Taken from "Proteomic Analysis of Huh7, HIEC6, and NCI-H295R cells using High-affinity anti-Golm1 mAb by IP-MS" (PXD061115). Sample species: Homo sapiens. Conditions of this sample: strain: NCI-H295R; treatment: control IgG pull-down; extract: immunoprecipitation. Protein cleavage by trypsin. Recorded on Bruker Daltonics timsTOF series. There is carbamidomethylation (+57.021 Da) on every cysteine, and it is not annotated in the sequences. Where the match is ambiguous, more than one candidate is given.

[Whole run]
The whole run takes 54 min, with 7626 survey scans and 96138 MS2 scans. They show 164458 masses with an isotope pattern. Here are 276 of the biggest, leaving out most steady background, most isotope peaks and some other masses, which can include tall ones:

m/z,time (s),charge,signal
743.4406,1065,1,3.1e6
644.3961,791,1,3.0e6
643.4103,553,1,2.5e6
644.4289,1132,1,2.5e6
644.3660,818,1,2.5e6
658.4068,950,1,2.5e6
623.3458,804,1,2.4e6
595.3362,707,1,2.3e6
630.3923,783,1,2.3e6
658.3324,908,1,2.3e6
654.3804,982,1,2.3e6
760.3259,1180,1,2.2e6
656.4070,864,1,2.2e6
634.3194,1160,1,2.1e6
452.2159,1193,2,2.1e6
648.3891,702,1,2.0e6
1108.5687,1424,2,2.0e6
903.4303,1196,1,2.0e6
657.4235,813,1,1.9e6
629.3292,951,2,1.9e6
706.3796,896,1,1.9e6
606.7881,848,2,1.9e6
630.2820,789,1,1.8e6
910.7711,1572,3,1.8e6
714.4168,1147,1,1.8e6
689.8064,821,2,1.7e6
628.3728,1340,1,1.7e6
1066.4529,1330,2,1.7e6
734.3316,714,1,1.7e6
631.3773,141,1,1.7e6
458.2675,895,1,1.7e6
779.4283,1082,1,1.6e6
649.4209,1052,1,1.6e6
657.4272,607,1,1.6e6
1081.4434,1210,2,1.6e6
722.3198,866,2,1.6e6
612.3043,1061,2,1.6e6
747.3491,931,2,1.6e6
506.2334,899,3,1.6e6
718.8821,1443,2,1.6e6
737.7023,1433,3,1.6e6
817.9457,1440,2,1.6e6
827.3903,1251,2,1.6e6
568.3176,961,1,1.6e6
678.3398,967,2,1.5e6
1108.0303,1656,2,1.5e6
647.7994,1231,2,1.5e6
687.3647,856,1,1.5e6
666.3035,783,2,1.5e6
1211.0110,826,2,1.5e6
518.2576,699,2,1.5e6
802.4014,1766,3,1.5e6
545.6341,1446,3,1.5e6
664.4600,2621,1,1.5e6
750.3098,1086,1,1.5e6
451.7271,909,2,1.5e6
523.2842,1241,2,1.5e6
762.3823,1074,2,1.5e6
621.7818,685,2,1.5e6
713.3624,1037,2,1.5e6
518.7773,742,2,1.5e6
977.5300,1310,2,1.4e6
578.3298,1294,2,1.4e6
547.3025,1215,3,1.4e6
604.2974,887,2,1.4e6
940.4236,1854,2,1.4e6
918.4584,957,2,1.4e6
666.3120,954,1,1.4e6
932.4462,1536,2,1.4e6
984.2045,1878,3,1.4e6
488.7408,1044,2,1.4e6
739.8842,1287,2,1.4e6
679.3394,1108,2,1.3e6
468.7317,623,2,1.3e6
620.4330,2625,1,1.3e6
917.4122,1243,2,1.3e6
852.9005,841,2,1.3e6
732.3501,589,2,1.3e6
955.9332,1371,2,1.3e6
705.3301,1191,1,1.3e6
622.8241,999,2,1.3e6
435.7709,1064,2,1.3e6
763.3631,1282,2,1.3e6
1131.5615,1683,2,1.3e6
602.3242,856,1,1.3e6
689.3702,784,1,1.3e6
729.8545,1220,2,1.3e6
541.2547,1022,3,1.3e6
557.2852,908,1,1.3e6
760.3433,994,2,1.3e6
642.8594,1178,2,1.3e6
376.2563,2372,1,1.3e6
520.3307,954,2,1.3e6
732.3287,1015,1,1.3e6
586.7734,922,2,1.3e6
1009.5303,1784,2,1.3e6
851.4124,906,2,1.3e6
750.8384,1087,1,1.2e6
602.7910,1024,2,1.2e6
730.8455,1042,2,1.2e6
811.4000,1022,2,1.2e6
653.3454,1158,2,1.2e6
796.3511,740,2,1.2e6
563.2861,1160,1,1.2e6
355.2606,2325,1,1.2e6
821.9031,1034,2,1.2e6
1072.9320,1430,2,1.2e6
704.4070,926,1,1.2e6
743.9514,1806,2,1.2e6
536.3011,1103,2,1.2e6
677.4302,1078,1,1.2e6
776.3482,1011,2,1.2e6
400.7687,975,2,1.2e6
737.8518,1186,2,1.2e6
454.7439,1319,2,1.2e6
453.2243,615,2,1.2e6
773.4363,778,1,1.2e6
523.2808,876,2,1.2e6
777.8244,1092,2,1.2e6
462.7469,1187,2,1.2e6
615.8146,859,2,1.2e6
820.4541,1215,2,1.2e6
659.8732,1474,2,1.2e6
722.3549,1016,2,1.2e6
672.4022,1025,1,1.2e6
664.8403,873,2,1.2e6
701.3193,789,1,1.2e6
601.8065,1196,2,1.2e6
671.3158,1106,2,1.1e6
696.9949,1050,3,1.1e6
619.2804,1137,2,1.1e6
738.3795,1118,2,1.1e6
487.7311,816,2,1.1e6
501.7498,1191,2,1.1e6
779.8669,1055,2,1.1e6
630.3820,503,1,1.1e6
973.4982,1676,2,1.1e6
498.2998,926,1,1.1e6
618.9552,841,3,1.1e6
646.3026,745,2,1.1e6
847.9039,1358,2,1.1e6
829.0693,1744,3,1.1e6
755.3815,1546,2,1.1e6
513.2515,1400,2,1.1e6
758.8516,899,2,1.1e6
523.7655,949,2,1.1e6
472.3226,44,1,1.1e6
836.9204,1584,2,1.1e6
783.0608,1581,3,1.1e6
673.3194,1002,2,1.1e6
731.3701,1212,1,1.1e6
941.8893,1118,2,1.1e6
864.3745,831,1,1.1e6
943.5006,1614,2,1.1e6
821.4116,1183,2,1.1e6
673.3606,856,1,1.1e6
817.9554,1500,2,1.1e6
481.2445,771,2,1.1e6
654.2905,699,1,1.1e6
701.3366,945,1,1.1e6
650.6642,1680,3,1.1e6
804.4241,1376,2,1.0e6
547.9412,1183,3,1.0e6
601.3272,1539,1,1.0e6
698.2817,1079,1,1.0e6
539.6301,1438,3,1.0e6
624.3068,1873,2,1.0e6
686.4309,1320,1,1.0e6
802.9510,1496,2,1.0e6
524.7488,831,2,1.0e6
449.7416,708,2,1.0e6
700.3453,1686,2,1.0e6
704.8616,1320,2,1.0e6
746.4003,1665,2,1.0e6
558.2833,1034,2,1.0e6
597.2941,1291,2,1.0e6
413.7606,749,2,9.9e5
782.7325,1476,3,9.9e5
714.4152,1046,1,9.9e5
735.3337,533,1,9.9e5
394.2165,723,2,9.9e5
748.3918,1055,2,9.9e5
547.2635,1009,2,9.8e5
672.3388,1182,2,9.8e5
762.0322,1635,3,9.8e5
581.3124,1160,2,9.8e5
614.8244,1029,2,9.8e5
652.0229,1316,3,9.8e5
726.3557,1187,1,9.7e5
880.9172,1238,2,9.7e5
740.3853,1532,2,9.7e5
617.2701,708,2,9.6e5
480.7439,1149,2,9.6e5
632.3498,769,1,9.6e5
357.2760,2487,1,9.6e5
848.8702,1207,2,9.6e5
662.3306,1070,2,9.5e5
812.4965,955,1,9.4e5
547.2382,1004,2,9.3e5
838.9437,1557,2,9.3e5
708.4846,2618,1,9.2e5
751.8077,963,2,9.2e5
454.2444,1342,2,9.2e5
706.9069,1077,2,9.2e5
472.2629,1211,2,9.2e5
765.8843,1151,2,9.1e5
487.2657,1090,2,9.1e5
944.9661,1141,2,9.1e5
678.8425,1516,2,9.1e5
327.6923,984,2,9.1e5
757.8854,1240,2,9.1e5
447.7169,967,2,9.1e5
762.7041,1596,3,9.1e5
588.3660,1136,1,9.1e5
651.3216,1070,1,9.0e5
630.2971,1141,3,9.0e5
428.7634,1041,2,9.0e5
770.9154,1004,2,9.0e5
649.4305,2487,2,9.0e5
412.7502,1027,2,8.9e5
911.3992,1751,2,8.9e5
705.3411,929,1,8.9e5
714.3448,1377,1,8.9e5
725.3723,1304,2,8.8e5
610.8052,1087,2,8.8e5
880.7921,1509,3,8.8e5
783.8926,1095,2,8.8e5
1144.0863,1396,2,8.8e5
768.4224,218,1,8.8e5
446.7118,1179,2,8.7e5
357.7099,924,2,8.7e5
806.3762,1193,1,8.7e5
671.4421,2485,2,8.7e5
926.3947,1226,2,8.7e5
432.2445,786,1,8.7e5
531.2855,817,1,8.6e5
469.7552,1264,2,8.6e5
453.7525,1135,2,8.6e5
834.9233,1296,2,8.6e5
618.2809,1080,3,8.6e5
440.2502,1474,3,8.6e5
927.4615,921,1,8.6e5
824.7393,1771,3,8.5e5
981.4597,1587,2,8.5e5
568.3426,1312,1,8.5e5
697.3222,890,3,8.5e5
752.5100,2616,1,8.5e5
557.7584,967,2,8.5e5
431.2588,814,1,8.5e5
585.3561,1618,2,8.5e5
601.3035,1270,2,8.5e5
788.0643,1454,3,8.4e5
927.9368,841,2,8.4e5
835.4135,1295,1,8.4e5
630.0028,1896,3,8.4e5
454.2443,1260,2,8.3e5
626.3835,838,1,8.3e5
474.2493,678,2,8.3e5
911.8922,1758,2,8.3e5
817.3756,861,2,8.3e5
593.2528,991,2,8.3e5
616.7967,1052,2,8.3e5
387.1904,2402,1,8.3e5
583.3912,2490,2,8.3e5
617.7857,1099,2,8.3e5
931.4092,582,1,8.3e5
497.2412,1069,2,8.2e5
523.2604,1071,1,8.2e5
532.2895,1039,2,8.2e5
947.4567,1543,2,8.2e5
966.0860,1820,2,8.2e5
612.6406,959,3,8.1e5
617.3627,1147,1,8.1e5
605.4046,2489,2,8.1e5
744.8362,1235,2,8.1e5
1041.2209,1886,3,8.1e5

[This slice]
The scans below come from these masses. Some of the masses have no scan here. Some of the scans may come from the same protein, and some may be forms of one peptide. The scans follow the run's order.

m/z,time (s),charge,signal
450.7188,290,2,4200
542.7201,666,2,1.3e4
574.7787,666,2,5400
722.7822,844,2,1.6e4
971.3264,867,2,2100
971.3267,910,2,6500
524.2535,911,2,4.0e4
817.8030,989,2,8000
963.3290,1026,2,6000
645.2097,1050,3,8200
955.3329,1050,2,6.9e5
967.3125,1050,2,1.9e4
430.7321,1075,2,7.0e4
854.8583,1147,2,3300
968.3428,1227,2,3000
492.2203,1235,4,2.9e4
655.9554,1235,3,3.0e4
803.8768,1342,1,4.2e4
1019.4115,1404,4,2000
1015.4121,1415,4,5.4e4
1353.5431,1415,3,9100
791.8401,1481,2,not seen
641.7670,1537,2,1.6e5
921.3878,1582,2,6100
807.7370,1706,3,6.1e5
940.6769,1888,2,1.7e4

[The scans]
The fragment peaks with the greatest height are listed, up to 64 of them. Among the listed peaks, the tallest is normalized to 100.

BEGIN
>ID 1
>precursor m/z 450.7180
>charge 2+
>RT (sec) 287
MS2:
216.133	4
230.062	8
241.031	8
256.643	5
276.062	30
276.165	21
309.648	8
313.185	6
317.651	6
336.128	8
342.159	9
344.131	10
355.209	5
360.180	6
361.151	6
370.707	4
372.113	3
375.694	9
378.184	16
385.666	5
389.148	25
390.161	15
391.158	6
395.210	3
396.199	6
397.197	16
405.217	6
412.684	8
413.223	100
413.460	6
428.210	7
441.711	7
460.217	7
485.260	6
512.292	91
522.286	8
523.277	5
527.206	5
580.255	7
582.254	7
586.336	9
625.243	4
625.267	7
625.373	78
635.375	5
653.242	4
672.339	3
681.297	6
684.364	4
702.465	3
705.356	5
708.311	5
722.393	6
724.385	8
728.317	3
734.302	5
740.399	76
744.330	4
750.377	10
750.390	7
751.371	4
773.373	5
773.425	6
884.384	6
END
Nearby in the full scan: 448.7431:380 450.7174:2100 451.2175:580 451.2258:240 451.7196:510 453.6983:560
Explained peaks:
mz,ion
276.17,y2 +TR
413.22,y3 +H
512.29,y4 +V
625.37,y5 +L
313.19,y5(2+)
740.40,y6 +D
370.71,y6(2+)
276.06,b2 +CD
389.15,b3 +L
625.27,b5 +VH
395.21,y3-H2O
396.20,y3-NH3
722.39,y6-H2O
708.31,b6-H2O
361.15,a3
441.71,precursor-H2O(2+)
Proposed sequence: CDLVHTR - confident, 99%

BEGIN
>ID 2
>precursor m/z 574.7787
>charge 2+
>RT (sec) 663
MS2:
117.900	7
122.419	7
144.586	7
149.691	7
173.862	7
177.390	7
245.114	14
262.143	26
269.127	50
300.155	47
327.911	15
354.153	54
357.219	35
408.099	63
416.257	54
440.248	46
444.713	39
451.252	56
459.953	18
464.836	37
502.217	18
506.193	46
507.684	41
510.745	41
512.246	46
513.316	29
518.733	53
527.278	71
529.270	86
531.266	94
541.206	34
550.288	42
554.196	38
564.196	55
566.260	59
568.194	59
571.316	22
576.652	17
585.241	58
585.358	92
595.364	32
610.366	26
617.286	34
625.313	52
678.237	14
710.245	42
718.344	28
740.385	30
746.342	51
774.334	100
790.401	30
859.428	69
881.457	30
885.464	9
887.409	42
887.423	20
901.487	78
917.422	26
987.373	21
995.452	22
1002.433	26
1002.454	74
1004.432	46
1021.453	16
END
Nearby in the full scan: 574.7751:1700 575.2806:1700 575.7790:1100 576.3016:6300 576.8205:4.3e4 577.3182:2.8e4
Explained peaks:
mz,ion
262.14,y2 +DK
585.36,y5 +PLL
901.49,y7 +CR
451.25,y7(2+)
531.27,y8(2+) +C
408.10,b3 +SCC
564.20,b4 +R
774.33,b6 +PL
887.42,b7 +L
1002.45,b8 +D
245.11,y2-NH3
357.22,y3-H2O
746.34,a6
859.43,a7
566.26,precursor-NH3(2+)
527.28,internal CRPL
Proposed sequence: SCCRPLLDK - confident, 98%

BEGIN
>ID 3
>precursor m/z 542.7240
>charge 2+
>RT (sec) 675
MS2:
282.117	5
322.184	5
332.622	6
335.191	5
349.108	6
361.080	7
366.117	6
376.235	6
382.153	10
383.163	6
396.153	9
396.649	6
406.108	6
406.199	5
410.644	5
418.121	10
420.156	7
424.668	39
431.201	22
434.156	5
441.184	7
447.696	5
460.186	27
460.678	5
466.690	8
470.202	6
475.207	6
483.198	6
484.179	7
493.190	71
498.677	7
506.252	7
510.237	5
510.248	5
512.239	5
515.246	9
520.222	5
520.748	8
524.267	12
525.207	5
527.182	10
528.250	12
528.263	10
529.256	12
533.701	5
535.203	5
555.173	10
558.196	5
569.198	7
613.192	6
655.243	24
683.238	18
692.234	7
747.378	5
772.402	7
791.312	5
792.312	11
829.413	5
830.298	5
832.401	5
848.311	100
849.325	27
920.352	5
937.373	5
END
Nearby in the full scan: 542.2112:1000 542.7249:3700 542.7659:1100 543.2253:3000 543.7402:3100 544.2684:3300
Explained peaks:
mz,ion
431.20,y4
528.26,y5 +P
848.31,y7 +CC
493.19,y8(2+) +H
791.31,b6
396.15,b6(2+)
424.67,b7(2+) +G
460.19,b8(2+) +A
418.12,internal CCP
Proposed sequence: VHCCPHGAF - confident, 99%

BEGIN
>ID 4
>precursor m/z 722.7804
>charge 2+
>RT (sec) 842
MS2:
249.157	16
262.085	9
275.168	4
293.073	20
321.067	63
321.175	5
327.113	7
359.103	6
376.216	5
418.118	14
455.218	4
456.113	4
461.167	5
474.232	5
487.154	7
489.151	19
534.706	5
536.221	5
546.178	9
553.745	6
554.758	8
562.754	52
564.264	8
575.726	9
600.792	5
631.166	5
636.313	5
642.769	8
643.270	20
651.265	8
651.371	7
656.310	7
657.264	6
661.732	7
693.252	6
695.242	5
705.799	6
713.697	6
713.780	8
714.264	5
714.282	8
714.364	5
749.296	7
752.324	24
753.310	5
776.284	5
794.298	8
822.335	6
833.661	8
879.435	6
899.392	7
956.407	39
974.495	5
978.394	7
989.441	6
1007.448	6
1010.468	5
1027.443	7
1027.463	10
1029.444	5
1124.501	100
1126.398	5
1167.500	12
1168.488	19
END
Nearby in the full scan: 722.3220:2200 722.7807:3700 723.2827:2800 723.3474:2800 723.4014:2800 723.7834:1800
Explained peaks:
mz,ion
275.17,y2 +QK
376.22,y3 +T
651.27,y5 +CD
752.32,y6 +T
899.39,y7 +F
956.41,y8 +G
1027.44,y9 +A
1124.50,y10 +P
562.75,y10(2+)
642.77,y11(2+) +C
321.07,b2 +CC
418.12,b3 +P
489.15,b4 +A
546.18,b5 +G
693.25,b6 +F
794.30,b7 +T
553.75,y10-H2O(2+)
776.28,b7-H2O
293.07,a2
713.78,precursor-H2O(2+)
714.28,precursor-NH3(2+)
262.09,internal TC
474.23,internal PAGFT
Proposed sequence: CCPAGFTCDTQK - confident, 99%

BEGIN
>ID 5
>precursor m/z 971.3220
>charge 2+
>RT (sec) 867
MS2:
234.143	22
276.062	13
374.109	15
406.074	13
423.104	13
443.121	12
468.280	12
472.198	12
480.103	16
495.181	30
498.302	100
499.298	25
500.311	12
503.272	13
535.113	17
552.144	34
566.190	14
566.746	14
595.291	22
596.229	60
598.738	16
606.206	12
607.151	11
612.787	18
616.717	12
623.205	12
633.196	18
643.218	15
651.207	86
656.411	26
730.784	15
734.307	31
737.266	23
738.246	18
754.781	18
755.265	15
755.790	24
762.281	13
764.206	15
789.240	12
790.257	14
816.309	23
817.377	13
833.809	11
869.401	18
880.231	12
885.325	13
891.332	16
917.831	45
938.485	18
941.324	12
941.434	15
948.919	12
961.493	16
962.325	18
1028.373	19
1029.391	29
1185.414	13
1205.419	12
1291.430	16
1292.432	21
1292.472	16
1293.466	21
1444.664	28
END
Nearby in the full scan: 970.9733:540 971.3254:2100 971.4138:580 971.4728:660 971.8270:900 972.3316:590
Explained peaks:
mz,ion
495.18,y3 +CCR
596.23,y4 +T
816.31,y6 +GY
1291.43,y10
833.81,y13(2+) +M[+15.9949]EV
891.33,y14(2+) +D
276.06,b2 +CD
423.10,b3 +M[+15.9949]
552.14,b4 +E
651.21,b5 +V
738.25,b6 +S
633.20,b5-H2O
962.33,precursor-H2O(2+)
1292.43,y10 13C
Proposed sequence: CDM[+15.9949]EVSCP[+15.9949]DGYTCCR - likely, 70%; something unlisted - unlikely, 30%

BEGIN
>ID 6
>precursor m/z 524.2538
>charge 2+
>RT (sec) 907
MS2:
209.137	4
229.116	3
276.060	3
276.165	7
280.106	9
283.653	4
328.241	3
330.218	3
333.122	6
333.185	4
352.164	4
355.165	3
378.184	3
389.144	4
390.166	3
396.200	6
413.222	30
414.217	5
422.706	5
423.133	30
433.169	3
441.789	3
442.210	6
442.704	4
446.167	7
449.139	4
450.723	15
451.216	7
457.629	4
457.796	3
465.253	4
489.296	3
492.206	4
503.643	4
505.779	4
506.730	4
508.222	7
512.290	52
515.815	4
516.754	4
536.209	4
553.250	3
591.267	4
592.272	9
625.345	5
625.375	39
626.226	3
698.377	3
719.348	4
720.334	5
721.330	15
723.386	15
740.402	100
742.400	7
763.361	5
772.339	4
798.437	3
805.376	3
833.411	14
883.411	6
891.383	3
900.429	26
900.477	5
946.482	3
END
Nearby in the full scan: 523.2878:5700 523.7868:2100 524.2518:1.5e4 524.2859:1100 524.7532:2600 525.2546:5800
Relative to scan 1, the neutral mass is about 147.07 Da heavier. Recurring here: scan 1's y2, y3, y4, y5 and y6. Moved by the same mass: scan 1's b2 to 423.13 (b3 here), b3 to 536.21 (b4 here), b5 to 772.34 (b6 here).
Explained peaks:
mz,ion
276.17,y2 +TR
413.22,y3 +H
512.29,y4 +V
625.38,y5 +L
740.40,y6 +D
900.43,y7 +C
450.72,y7(2+)
423.13,b3 +FCD
536.21,b4 +L
772.34,b6 +VH
396.20,y3-NH3
883.41,y7-NH3
442.21,y7-NH3(2+)
280.11,a2
508.22,a4
229.12,internal DL
389.14,internal CDL
Proposed sequence: FCDLVHTR - confident, 99%

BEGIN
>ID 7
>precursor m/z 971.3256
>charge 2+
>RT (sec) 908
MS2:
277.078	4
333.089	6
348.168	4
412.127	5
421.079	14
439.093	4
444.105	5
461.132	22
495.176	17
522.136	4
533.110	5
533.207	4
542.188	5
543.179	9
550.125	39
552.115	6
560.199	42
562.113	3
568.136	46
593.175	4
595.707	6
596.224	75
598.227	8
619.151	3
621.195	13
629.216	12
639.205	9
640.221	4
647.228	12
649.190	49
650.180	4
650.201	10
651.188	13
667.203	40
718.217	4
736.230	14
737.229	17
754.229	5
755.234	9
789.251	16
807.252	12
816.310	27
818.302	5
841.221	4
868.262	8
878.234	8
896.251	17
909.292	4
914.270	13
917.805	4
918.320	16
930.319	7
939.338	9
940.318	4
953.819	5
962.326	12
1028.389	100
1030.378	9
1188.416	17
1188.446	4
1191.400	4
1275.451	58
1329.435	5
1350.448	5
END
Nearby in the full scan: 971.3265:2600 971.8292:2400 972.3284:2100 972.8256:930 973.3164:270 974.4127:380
Explained peaks:
mz,ion
495.18,y3 +CCR
596.22,y4 +T
816.31,y6 +GY
1028.39,y8 +PD
1188.42,y9 +C
1275.45,y10 +S
439.09,b3 +CDM[+31.9898]
568.14,b4 +E
667.20,b5 +V
754.23,b6 +S
914.27,b7 +C
421.08,b3-H2O
550.13,b4-H2O
649.19,b5-H2O
736.23,b6-H2O
896.25,b7-H2O
639.21,a5
962.33,precursor-H2O(2+)
Proposed sequence: CDM[+31.9898]EVSCPDGYTCCR - probable, 90%

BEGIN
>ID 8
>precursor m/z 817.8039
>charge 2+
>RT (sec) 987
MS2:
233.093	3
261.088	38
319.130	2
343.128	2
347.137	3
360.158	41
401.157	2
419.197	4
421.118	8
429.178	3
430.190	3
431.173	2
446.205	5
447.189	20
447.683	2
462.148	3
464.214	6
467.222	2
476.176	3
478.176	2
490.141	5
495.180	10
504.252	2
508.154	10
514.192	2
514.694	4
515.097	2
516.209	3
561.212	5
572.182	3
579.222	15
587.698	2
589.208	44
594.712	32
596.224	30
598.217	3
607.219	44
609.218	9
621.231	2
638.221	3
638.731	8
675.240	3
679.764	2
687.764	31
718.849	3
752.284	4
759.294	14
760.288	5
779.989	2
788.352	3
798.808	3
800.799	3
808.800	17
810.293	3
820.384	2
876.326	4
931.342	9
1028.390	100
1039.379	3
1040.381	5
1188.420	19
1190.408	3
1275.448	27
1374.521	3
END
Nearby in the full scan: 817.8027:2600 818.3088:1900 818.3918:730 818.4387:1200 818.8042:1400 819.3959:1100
Compared with scan 7, the neutral mass is about 307.04 Da lighter. The peaks in common include that scan's y3, y4, y8, y9 and y10. Shifted by that mass: that scan's b4 to 261.09 (b2 here), b5 to 360.16 (b3 here), b6 to 447.19 (b4 here), b7 to 607.22 (b5 here).
Explained peaks:
mz,ion
495.18,y3 +CCR
596.22,y4 +T
759.29,y5 +Y
931.34,y7 +DG
1028.39,y8 +P
514.69,y8(2+)
1188.42,y9 +C
594.71,y9(2+)
1275.45,y10 +S
638.22,y10(2+)
1374.52,y11 +V
687.76,y11(2+)
752.28,y12(2+) +E
261.09,b2 +ME
360.16,b3 +V
447.19,b4 +S
607.22,b5 +C
876.33,b8 +PDG
1039.38,b9 +Y
429.18,b4-H2O
589.21,b5-H2O
233.09,a2
419.20,a4
579.22,a5
808.80,precursor-H2O(2+)
347.14,internal VSC
476.18,internal EVSC
Proposed sequence: MEVSCPDGYTCCR - confident, 99%

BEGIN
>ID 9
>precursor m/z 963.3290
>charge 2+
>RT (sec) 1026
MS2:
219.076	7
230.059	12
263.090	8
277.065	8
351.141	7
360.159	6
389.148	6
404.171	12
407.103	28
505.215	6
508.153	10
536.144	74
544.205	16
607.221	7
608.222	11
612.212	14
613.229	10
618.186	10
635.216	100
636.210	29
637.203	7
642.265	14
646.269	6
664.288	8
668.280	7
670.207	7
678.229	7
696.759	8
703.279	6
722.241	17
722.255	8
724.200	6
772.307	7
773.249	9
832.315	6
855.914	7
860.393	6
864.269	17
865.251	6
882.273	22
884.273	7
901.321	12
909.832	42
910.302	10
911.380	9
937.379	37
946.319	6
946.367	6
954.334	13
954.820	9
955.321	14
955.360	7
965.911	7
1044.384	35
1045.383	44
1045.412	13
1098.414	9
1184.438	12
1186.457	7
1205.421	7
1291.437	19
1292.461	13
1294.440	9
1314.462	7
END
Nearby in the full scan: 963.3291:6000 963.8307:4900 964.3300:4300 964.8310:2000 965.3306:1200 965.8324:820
Explained peaks: nothing assigned
Proposed sequence: not identified

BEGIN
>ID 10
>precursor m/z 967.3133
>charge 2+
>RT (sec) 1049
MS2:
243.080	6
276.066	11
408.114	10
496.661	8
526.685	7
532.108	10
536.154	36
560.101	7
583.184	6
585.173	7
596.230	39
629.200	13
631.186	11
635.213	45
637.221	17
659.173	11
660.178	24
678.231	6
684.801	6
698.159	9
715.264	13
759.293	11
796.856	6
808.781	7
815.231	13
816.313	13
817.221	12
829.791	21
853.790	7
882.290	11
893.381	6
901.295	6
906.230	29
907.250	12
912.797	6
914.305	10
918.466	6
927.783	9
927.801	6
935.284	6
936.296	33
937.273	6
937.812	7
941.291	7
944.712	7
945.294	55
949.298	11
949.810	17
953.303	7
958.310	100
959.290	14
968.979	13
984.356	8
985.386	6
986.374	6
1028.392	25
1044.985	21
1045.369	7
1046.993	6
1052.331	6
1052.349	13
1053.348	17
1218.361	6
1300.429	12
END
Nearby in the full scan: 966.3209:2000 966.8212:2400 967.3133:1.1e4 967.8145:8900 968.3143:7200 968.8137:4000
Explained peaks:
mz,ion
596.23,y4
759.29,y5 +Y
816.31,y6 +G
1052.35,y8 +PD[+23.9581]
526.69,y8(2+)
829.79,y13(2+)
276.07,b2 +CD
536.15,b4 +ME
635.21,b5 +V
882.29,b7 +SC
937.27,y7-H2O
958.31,precursor-H2O(2+)
Proposed sequence: CDMEVSCPDGYTCCR with an aluminium ion in place of three protons (+23.958 Da) (unlocalised) - probable, 90%

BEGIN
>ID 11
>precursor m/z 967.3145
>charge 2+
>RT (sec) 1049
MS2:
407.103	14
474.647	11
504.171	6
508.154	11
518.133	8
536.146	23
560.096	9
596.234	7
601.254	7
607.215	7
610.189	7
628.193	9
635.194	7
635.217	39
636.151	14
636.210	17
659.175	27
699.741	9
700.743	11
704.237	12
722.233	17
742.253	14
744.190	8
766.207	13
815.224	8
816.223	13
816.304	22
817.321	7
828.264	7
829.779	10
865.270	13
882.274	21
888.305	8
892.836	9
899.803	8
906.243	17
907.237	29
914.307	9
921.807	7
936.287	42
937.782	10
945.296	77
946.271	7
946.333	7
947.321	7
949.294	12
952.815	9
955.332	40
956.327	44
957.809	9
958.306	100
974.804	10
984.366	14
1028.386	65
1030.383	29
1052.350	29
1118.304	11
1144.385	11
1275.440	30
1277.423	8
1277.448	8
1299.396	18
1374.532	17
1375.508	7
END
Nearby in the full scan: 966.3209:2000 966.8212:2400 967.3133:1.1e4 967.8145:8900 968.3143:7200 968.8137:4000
Same precursor as scan 10 and at about the same time. A modification may sit on another residue here, which would move the fragments between the two sites. Recurring here: that scan's y4, y6 and y13(2+).
Explained peaks:
mz,ion
596.23,y4
816.30,y6 +GY
1028.39,y8 +PD
1275.44,y10 +SC
1374.53,y11 +V
829.78,y13(2+) +ME[+23.9581]
407.10,b3 +CDM
560.10,b4 +E[+23.9581]
659.18,b5 +V
906.24,b7 +SC
1118.30,b9 +PD
742.25,y5-NH3
914.31,y7-NH3
958.31,precursor-H2O(2+)
Proposed sequence: CDMEVSCPDGYTCCR, carrying an aluminium ion in place of three protons (+23.958 Da) at an undetermined site - probable, 90%

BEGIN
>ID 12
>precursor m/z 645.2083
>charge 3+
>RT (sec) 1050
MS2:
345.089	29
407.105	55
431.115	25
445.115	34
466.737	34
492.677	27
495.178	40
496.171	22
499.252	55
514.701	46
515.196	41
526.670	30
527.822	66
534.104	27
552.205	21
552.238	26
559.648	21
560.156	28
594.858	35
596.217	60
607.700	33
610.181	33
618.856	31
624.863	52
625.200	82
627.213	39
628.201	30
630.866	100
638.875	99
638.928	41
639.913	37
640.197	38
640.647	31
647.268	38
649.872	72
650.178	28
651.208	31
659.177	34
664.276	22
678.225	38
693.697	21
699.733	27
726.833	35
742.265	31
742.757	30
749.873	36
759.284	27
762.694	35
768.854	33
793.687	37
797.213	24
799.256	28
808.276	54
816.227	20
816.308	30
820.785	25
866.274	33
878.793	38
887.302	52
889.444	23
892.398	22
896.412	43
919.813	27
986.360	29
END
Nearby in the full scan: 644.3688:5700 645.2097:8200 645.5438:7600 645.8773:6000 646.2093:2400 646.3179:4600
Same neutral mass as scan 10, in a different charge state and at about the same time. The peaks in common include that scan's y4, y5 and y6.
Explained peaks:
mz,ion
495.18,y3 +CCR
596.22,y4 +T
759.28,y5 +Y
816.31,y6 +G
526.67,y8(2+) +PD[+23.9581]
699.73,y11(2+) +VSC
887.30,y14(2+) +DME
407.11,b3 +CDM
742.27,y5-NH3
820.79,y13-H2O(2+)
878.79,y14-NH3(2+)
Proposed sequence: CDMEVSCPDGYTCCR plus an aluminium ion in place of three protons (+23.958 Da), site not determined - probable, 90%

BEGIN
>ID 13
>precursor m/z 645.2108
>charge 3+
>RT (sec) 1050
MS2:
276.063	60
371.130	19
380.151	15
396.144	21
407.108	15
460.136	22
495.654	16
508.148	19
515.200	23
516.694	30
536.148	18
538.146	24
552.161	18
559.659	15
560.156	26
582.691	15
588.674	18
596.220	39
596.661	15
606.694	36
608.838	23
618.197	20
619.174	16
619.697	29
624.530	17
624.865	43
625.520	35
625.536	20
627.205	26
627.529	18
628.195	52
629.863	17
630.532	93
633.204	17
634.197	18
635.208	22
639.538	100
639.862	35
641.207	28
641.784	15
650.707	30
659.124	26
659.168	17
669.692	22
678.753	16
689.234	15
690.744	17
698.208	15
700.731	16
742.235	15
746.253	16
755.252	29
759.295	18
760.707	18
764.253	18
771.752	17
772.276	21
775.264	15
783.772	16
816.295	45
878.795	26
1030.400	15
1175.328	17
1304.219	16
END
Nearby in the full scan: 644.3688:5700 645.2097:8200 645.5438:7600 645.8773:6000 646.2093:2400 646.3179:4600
The same neutral mass as scan 10, at another charge and at about the same time. The peaks in common include that scan's b2, b4, b5, y4 and y5.
Explained peaks:
mz,ion
596.22,y4
759.30,y5 +Y
380.15,y5(2+)
606.69,y9(2+)
764.25,y12(2+) +EVS
276.06,b2 +CD
407.11,b3 +M
536.15,b4 +E
635.21,b5 +V
1175.33,b10
641.21,y10-H2O(2+)
690.74,y11-H2O(2+)
755.25,y12-H2O(2+)
878.80,y14-NH3(2+)
508.15,a4
639.54,precursor-NH3(3+)
Proposed sequence: CDMEVSCPDGYTCCR, carrying an aluminium ion in place of three protons (+23.958 Da) at an undetermined site - probable, 90%

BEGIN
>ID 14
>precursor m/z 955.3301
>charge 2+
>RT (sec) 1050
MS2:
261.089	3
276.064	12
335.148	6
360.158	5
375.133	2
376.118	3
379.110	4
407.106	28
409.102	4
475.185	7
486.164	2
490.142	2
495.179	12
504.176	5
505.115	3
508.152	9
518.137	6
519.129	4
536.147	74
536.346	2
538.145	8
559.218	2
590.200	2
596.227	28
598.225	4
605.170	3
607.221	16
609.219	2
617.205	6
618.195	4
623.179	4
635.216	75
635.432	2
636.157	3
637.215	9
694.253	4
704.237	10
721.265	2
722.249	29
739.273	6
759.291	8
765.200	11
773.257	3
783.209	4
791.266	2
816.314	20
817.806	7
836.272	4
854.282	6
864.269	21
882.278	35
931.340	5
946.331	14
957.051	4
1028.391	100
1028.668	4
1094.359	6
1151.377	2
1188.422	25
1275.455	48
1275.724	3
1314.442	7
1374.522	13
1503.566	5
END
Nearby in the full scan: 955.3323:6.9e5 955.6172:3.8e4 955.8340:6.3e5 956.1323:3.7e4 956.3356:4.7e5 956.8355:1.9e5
Against scan 12, this peptide measures about 23.96 Da lighter. Recurring here: that scan's b3, y3, y4, y5 and y6.
Explained peaks:
mz,ion
335.15,y2 +CR
495.18,y3 +C
596.23,y4 +T
759.29,y5 +Y
816.31,y6 +G
931.34,y7 +D
1028.39,y8 +P
1188.42,y9 +C
1275.46,y10 +S
1374.52,y11 +V
1503.57,y12 +E
817.81,y13(2+) +M
276.06,b2 +CD
407.11,b3 +M
536.15,b4 +E
635.22,b5 +V
722.25,b6 +S
882.28,b7 +C
1094.36,b9 +PD
1151.38,b10 +G
1314.44,b11 +Y
518.14,b4-H2O
617.21,b5-H2O
704.24,b6-H2O
864.27,b7-H2O
379.11,a3
508.15,a4
607.22,a5
694.25,a6
854.28,a7
946.33,precursor-H2O(2+)
261.09,internal ME
360.16,internal MEV
376.12,internal DME
475.19,internal DMEV
Proposed sequence: CDMEVSCPDGYTCCR - confident, 99%

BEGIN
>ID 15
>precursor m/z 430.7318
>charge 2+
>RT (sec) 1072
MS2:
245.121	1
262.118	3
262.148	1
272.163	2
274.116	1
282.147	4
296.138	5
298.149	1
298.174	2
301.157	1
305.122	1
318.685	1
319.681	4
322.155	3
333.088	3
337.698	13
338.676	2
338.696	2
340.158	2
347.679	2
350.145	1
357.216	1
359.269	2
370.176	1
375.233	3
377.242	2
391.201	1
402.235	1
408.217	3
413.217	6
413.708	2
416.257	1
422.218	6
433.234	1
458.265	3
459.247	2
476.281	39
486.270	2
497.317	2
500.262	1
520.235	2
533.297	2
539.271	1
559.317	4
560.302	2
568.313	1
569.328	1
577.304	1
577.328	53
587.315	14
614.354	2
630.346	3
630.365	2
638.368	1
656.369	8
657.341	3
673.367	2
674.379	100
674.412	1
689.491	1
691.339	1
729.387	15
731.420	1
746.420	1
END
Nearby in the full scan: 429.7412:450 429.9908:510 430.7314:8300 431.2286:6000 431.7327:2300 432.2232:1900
Explained peaks:
mz,ion
262.15,y2 +SR
375.23,y3 +L
476.28,y4 +T
577.33,y5 +T
674.38,y6 +P
245.12,y2-NH3
458.27,y4-H2O
559.32,y5-H2O
560.30,y5-NH3
656.37,y6-H2O
422.22,precursor-NH3(2+)
Proposed sequence: WPTTLSR - confident, 99%

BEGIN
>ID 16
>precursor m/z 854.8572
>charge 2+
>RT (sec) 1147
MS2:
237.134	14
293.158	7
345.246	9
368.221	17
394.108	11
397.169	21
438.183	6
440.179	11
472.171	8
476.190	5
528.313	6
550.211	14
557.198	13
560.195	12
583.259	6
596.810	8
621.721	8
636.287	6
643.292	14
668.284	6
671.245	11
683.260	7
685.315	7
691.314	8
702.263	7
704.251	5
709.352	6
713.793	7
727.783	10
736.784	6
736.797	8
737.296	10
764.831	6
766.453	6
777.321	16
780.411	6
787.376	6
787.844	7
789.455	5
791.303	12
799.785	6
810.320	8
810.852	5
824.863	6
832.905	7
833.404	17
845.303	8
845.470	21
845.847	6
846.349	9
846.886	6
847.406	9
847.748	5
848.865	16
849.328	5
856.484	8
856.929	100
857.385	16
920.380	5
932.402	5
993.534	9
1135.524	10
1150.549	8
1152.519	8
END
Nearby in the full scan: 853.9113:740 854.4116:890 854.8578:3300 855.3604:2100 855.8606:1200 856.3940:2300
Explained peaks:
mz,ion
643.29,y5
1152.52,y10
736.80,y12(2+) +CC
237.13,b2 +VH
397.17,b3 +C
557.20,b4 +C
791.30,b6 +PH
671.25,b11(2+)
727.78,b12(2+) +L
777.32,b13(2+) +V
845.85,precursor-H2O(2+)
846.35,precursor-NH3(2+)
737.30,y12(2+) 13C
Proposed sequence: VHCCPHGAFCDLVH - confident, 99%

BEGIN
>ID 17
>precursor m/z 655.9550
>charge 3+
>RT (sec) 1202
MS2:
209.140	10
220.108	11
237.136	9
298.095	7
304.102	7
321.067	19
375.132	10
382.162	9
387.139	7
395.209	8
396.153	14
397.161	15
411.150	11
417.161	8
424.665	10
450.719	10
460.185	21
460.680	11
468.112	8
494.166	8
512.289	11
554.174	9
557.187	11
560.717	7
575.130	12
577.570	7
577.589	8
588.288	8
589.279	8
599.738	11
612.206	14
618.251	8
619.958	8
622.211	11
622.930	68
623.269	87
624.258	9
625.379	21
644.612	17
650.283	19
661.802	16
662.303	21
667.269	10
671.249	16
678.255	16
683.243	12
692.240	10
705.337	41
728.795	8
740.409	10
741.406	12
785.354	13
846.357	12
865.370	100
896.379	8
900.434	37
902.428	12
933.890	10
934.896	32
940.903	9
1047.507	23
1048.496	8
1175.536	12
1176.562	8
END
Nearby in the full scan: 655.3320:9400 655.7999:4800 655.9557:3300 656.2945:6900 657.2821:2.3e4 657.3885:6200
Compared with scan 16, the neutral mass is about 257.14 Da heavier. Recurring here: scan 16's b2, b3, b4 and b11(2+). Moved by the same mass, divided by the ion's charge: that scan's y5 to 900.43 (y7 here), y12(2+) to 865.37 (y14(2+) here).
Explained peaks:
mz,ion
512.29,y4
625.38,y5 +L
740.41,y6 +D
900.43,y7 +C
450.72,y7(2+)
1047.51,y8 +F
588.29,y10(2+) +GA
705.34,y12(2+) +PH
785.35,y13(2+) +C
865.37,y14(2+) +C
933.89,y15(2+) +H
622.93,y15(3+)
237.14,b2 +VH
397.16,b3 +C
557.19,b4 +C
396.15,b6(2+) +PH
424.67,b7(2+) +G
460.19,b8(2+) +A
671.25,b11(2+) +FCD
896.38,b15(2+)
395.21,y3-H2O
209.14,a2
650.28,precursor-NH3(3+)
298.10,internal HC
321.07,internal CC
494.17,internal AFCD
623.27,y15(3+) 13C
Proposed sequence: VHCCPHGAFCDLVHTR - confident, 99%

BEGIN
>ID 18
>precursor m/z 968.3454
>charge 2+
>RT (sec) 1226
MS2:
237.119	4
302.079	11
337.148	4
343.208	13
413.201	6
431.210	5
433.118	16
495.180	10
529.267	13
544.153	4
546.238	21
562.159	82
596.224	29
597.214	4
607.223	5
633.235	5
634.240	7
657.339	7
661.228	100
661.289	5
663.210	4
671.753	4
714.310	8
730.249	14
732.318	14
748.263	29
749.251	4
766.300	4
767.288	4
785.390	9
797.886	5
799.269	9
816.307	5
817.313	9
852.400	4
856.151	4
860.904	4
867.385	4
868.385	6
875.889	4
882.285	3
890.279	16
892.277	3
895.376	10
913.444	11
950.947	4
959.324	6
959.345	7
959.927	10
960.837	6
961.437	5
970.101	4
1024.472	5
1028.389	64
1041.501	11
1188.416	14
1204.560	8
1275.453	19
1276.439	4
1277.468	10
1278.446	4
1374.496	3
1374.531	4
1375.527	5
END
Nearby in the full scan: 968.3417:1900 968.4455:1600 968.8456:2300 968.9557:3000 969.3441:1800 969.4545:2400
Compared with scan 14, the neutral mass is about 26.03 Da heavier. Recurring here: scan 14's y3, y4, y6, y8, y9, y10 and y11. Shifted by that mass: scan 14's b6 to 748.26.
Explained peaks:
mz,ion
495.18,y3 +CCR
596.22,y4 +T
816.31,y6 +GY
1028.39,y8 +PD
1188.42,y9 +C
1275.45,y10 +S
1374.53,y11 +V
302.08,b2 +[+26.0157]-CD
433.12,b3 +M
562.16,b4 +E
661.23,b5 +V
748.26,b6 +S
544.15,b4-H2O
730.25,b6-H2O
890.28,b7-H2O
633.24,a5
959.35,precursor-H2O(2+)
1375.53,y11 13C
Proposed sequence: [+26.0157]-CDMEVSCPDGYTCCR - probable, 90%

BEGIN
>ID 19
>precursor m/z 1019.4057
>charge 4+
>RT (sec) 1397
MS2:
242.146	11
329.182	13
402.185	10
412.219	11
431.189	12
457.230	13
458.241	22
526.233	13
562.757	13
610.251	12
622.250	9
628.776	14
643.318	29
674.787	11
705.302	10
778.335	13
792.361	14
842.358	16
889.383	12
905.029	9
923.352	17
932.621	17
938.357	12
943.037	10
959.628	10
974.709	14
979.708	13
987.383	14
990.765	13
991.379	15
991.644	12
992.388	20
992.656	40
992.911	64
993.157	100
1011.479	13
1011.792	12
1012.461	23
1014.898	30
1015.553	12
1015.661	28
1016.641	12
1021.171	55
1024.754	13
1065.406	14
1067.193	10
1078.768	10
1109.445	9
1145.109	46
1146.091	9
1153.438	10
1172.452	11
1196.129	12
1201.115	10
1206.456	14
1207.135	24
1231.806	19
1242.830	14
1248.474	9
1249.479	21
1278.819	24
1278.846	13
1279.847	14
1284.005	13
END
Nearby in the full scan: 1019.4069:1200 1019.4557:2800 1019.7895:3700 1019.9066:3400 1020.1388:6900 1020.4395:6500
Explained peaks: nothing assigned
Proposed sequence: unidentified

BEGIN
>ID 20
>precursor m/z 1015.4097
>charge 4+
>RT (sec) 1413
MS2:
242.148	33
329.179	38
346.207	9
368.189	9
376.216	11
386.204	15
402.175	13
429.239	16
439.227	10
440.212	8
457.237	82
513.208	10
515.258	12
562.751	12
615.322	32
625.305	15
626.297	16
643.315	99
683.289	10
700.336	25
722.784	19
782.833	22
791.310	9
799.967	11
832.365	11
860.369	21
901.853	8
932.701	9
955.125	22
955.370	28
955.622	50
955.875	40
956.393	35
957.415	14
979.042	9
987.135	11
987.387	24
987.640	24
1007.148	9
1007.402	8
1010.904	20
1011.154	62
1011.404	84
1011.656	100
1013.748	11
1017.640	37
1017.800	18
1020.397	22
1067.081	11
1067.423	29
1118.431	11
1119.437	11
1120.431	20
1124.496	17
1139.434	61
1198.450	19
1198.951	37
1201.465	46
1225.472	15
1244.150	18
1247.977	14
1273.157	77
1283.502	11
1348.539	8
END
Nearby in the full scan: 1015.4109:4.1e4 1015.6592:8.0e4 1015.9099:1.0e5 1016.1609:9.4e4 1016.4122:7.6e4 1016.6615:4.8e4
Against scan 4, the neutral mass is about 2614.06 Da heavier. Recurring here: scan 4's y3, y10 and y10(2+).
Explained peaks:
mz,ion
376.22,y3 +TQK
1124.50,y10
562.75,y10(2+)
722.78,y12(2+) +CC
791.31,y13(2+) +H
1118.43,y18(2+)
1198.45,y19(2+) +C
1247.98,y20(2+) +V
1283.50,y21(2+) +A
1013.75,y25(3+)
1067.08,y26(3+) +C
1120.43,y27(3+) +C
1139.43,y28(3+) +G
1201.47,y29(3+) +W
1244.15,y31(3+) +GA
1273.16,y32(3+) +S
955.13,y32(4+)
987.14,y33(4+) +Q
242.15,b2 +LQ
329.18,b3 +S
386.20,b4 +G
457.24,b5 +A
643.32,b6 +W
700.34,b7 +G
860.37,b8 +C
1020.40,b9 +C
979.04,b24(3+)
368.19,b4-H2O
439.23,b5-H2O
440.21,b5-NH3
625.31,b6-H2O
1348.54,b12-NH3
429.24,a5
615.32,a6
1010.90,precursor-H2O(4+)
1011.15,precursor-NH3(4+)
402.18,internal SGAW
955.37,y32(4+) 13C
955.62,y32(4+) 13C2
955.88,y32(4+) 13C3
987.39,y33(4+) 13C
987.64,y33(4+) 13C2
1011.40,precursor-NH3(4+) 13C
1011.66,precursor-NH3(4+) 13C2
1067.42,y26(3+) 13C
1198.95,y19(2+) 13C
Proposed sequence: LQSGAWGCCPFTQAVCCEDHIHCCPAGFTCDTQK - confident, 99%

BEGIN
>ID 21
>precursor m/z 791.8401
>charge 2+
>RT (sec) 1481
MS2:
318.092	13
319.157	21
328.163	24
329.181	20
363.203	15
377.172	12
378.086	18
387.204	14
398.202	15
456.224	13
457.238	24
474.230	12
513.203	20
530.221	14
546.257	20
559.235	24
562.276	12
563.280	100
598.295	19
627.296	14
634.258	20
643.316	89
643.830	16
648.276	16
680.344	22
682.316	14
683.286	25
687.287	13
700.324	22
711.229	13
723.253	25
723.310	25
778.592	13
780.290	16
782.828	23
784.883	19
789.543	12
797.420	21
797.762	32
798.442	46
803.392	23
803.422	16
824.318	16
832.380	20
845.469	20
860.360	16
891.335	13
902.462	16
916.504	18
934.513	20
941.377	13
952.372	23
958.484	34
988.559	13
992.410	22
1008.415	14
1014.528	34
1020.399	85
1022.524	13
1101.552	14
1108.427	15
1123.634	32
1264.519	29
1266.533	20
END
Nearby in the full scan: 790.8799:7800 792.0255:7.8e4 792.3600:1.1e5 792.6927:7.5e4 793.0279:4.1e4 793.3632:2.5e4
Relative to scan 20, the neutral mass is about 2475.94 Da lighter. Shared peaks include scan 20's b3, b5, b6, b8 and b9.
Explained peaks:
mz,ion
319.16,y3 +TQA
563.28,y5 +PF
723.31,y6 +C
329.18,b3 +LQS
457.24,b5 +GA
643.32,b6 +W
860.36,b8 +GC
1020.40,b9 +C
1264.52,b11 +PF
546.26,y5-NH3
1108.43,y9-H2O
992.41,a9
782.83,precursor-H2O(2+)
378.09,internal GCC
474.23,internal PFTQ
Proposed sequence: LQSGAWGCCPFTQA - likely, 80%; something unlisted - unlikely, 20%

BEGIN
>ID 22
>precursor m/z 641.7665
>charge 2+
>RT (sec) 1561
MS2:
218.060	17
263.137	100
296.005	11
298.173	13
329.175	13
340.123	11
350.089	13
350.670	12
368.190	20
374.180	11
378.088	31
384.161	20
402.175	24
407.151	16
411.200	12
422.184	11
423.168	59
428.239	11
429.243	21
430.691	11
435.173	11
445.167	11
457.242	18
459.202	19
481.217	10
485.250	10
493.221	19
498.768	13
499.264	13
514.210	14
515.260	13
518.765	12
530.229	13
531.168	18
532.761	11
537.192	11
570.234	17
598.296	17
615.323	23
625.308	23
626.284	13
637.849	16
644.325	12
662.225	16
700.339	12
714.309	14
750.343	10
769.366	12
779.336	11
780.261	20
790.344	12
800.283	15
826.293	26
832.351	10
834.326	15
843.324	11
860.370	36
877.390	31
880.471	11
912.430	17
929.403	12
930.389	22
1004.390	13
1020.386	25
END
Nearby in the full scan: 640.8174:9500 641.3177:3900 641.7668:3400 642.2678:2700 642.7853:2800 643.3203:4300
Compared with scan 20, this peptide measures about 2776.09 Da lighter. The peaks in common include scan 20's b5, b7, b8 and b9.
Explained peaks:
mz,ion
263.14,y2 +PF
423.17,y3 +C
826.29,y6 +WGC
457.24,b5
700.34,b7 +WG
860.37,b8 +C
1020.39,b9 +C
368.19,b4-H2O
625.31,b6-H2O
626.28,b6-NH3
429.24,a5
378.09,internal GCC
402.18,internal SGAW
Proposed sequence: LQSGAWGCCPF - possible, 55%; something unlisted - possible, 45%

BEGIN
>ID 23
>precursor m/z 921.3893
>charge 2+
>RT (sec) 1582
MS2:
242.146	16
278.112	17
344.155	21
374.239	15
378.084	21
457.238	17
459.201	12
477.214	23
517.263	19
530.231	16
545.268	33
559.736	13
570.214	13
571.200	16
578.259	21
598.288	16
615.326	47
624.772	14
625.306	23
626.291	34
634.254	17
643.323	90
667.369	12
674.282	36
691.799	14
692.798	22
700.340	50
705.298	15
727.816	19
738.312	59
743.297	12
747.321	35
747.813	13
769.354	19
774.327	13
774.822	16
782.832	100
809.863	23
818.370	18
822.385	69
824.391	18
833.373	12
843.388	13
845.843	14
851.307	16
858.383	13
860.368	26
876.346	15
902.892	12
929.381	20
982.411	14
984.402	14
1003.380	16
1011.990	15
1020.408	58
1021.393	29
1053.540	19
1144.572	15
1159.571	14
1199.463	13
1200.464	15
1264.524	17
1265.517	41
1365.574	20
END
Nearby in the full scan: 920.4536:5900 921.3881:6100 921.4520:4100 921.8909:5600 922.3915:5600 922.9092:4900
Compared with scan 20, this peptide measures about 2216.85 Da lighter. Recurring here: scan 20's b2, b5, b6, b7, b8 and b9.
Explained peaks:
mz,ion
278.11,y2 +VC
477.21,y4 +QA
578.26,y5 +T
822.39,y7 +PF
982.41,y8 +C
1199.46,y10 +GC
242.15,b2 +LQ
457.24,b5 +SGA
643.32,b6 +W
700.34,b7 +G
860.37,b8 +C
1020.41,b9 +C
1264.52,b11 +PF
1365.57,b12 +T
459.20,y4-H2O
625.31,b6-H2O
626.29,b6-NH3
1003.38,b9-NH3
615.33,a6
344.16,internal QSGA
545.27,internal PFTQA
1200.46,y10 13C
Proposed sequence: LQSGAWGCCPFTQAVC - confident, 99%

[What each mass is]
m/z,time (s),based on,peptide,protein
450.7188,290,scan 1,CDLVHTR,GRN
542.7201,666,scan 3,VHCCPHGAF,GRN
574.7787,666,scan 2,SCCRPLLDK,GRN
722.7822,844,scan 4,CCPAGFTCDTQK,GRN
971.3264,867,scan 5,CDM[+15.9949]EVSCP[+15.9949]DGYTCCR (uncertain),"GRN, if the peptide is right"
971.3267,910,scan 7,CDM[+31.9898]EVSCPDGYTCCR,GRN
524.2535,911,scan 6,FCDLVHTR,GRN
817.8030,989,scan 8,MEVSCPDGYTCCR,GRN
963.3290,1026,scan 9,unknown,-
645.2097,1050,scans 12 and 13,CDMEVSCPDGYTCCR with an aluminium ion in place of three protons (+23.958 Da) (unlocalised),GRN
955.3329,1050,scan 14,CDMEVSCPDGYTCCR,GRN
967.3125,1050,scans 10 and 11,CDMEVSCPDGYTCCR with an aluminium ion in place of three protons (+23.958 Da); the site is not settled,GRN
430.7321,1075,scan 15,WPTTLSR,GRN
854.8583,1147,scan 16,VHCCPHGAFCDLVH,GRN
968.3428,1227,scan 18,[+26.0157]-CDMEVSCPDGYTCCR,GRN
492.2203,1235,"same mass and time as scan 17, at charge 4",VHCCPHGAFCDLVHTR,GRN
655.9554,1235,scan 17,VHCCPHGAFCDLVHTR,GRN
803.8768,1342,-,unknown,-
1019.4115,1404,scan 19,unknown,-
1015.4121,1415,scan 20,LQSGAWGCCPFTQAVCCEDHIHCCPAGFTCDTQK,GRN
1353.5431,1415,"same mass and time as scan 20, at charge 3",LQSGAWGCCPFTQAVCCEDHIHCCPAGFTCDTQK,GRN
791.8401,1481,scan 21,LQSGAWGCCPFTQA (uncertain),"GRN, if the peptide is right"
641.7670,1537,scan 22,LQSGAWGCCPF (uncertain),"GRN, if the peptide is right"
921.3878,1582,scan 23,LQSGAWGCCPFTQAVC,GRN
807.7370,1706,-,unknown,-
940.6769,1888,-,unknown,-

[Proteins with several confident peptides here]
- Scans 1, 2, 3, 4, 6, 7, 8, 10, 11, 12, 13, 14, 15, 16, 17, 18, 20 and 23: 12 peptides of Progranulin (GRN, P28799). These scans cover residues 40-55, 162-177 and 284-332 of its 593 residues. Scans 5, 21 and 22 may belong here too.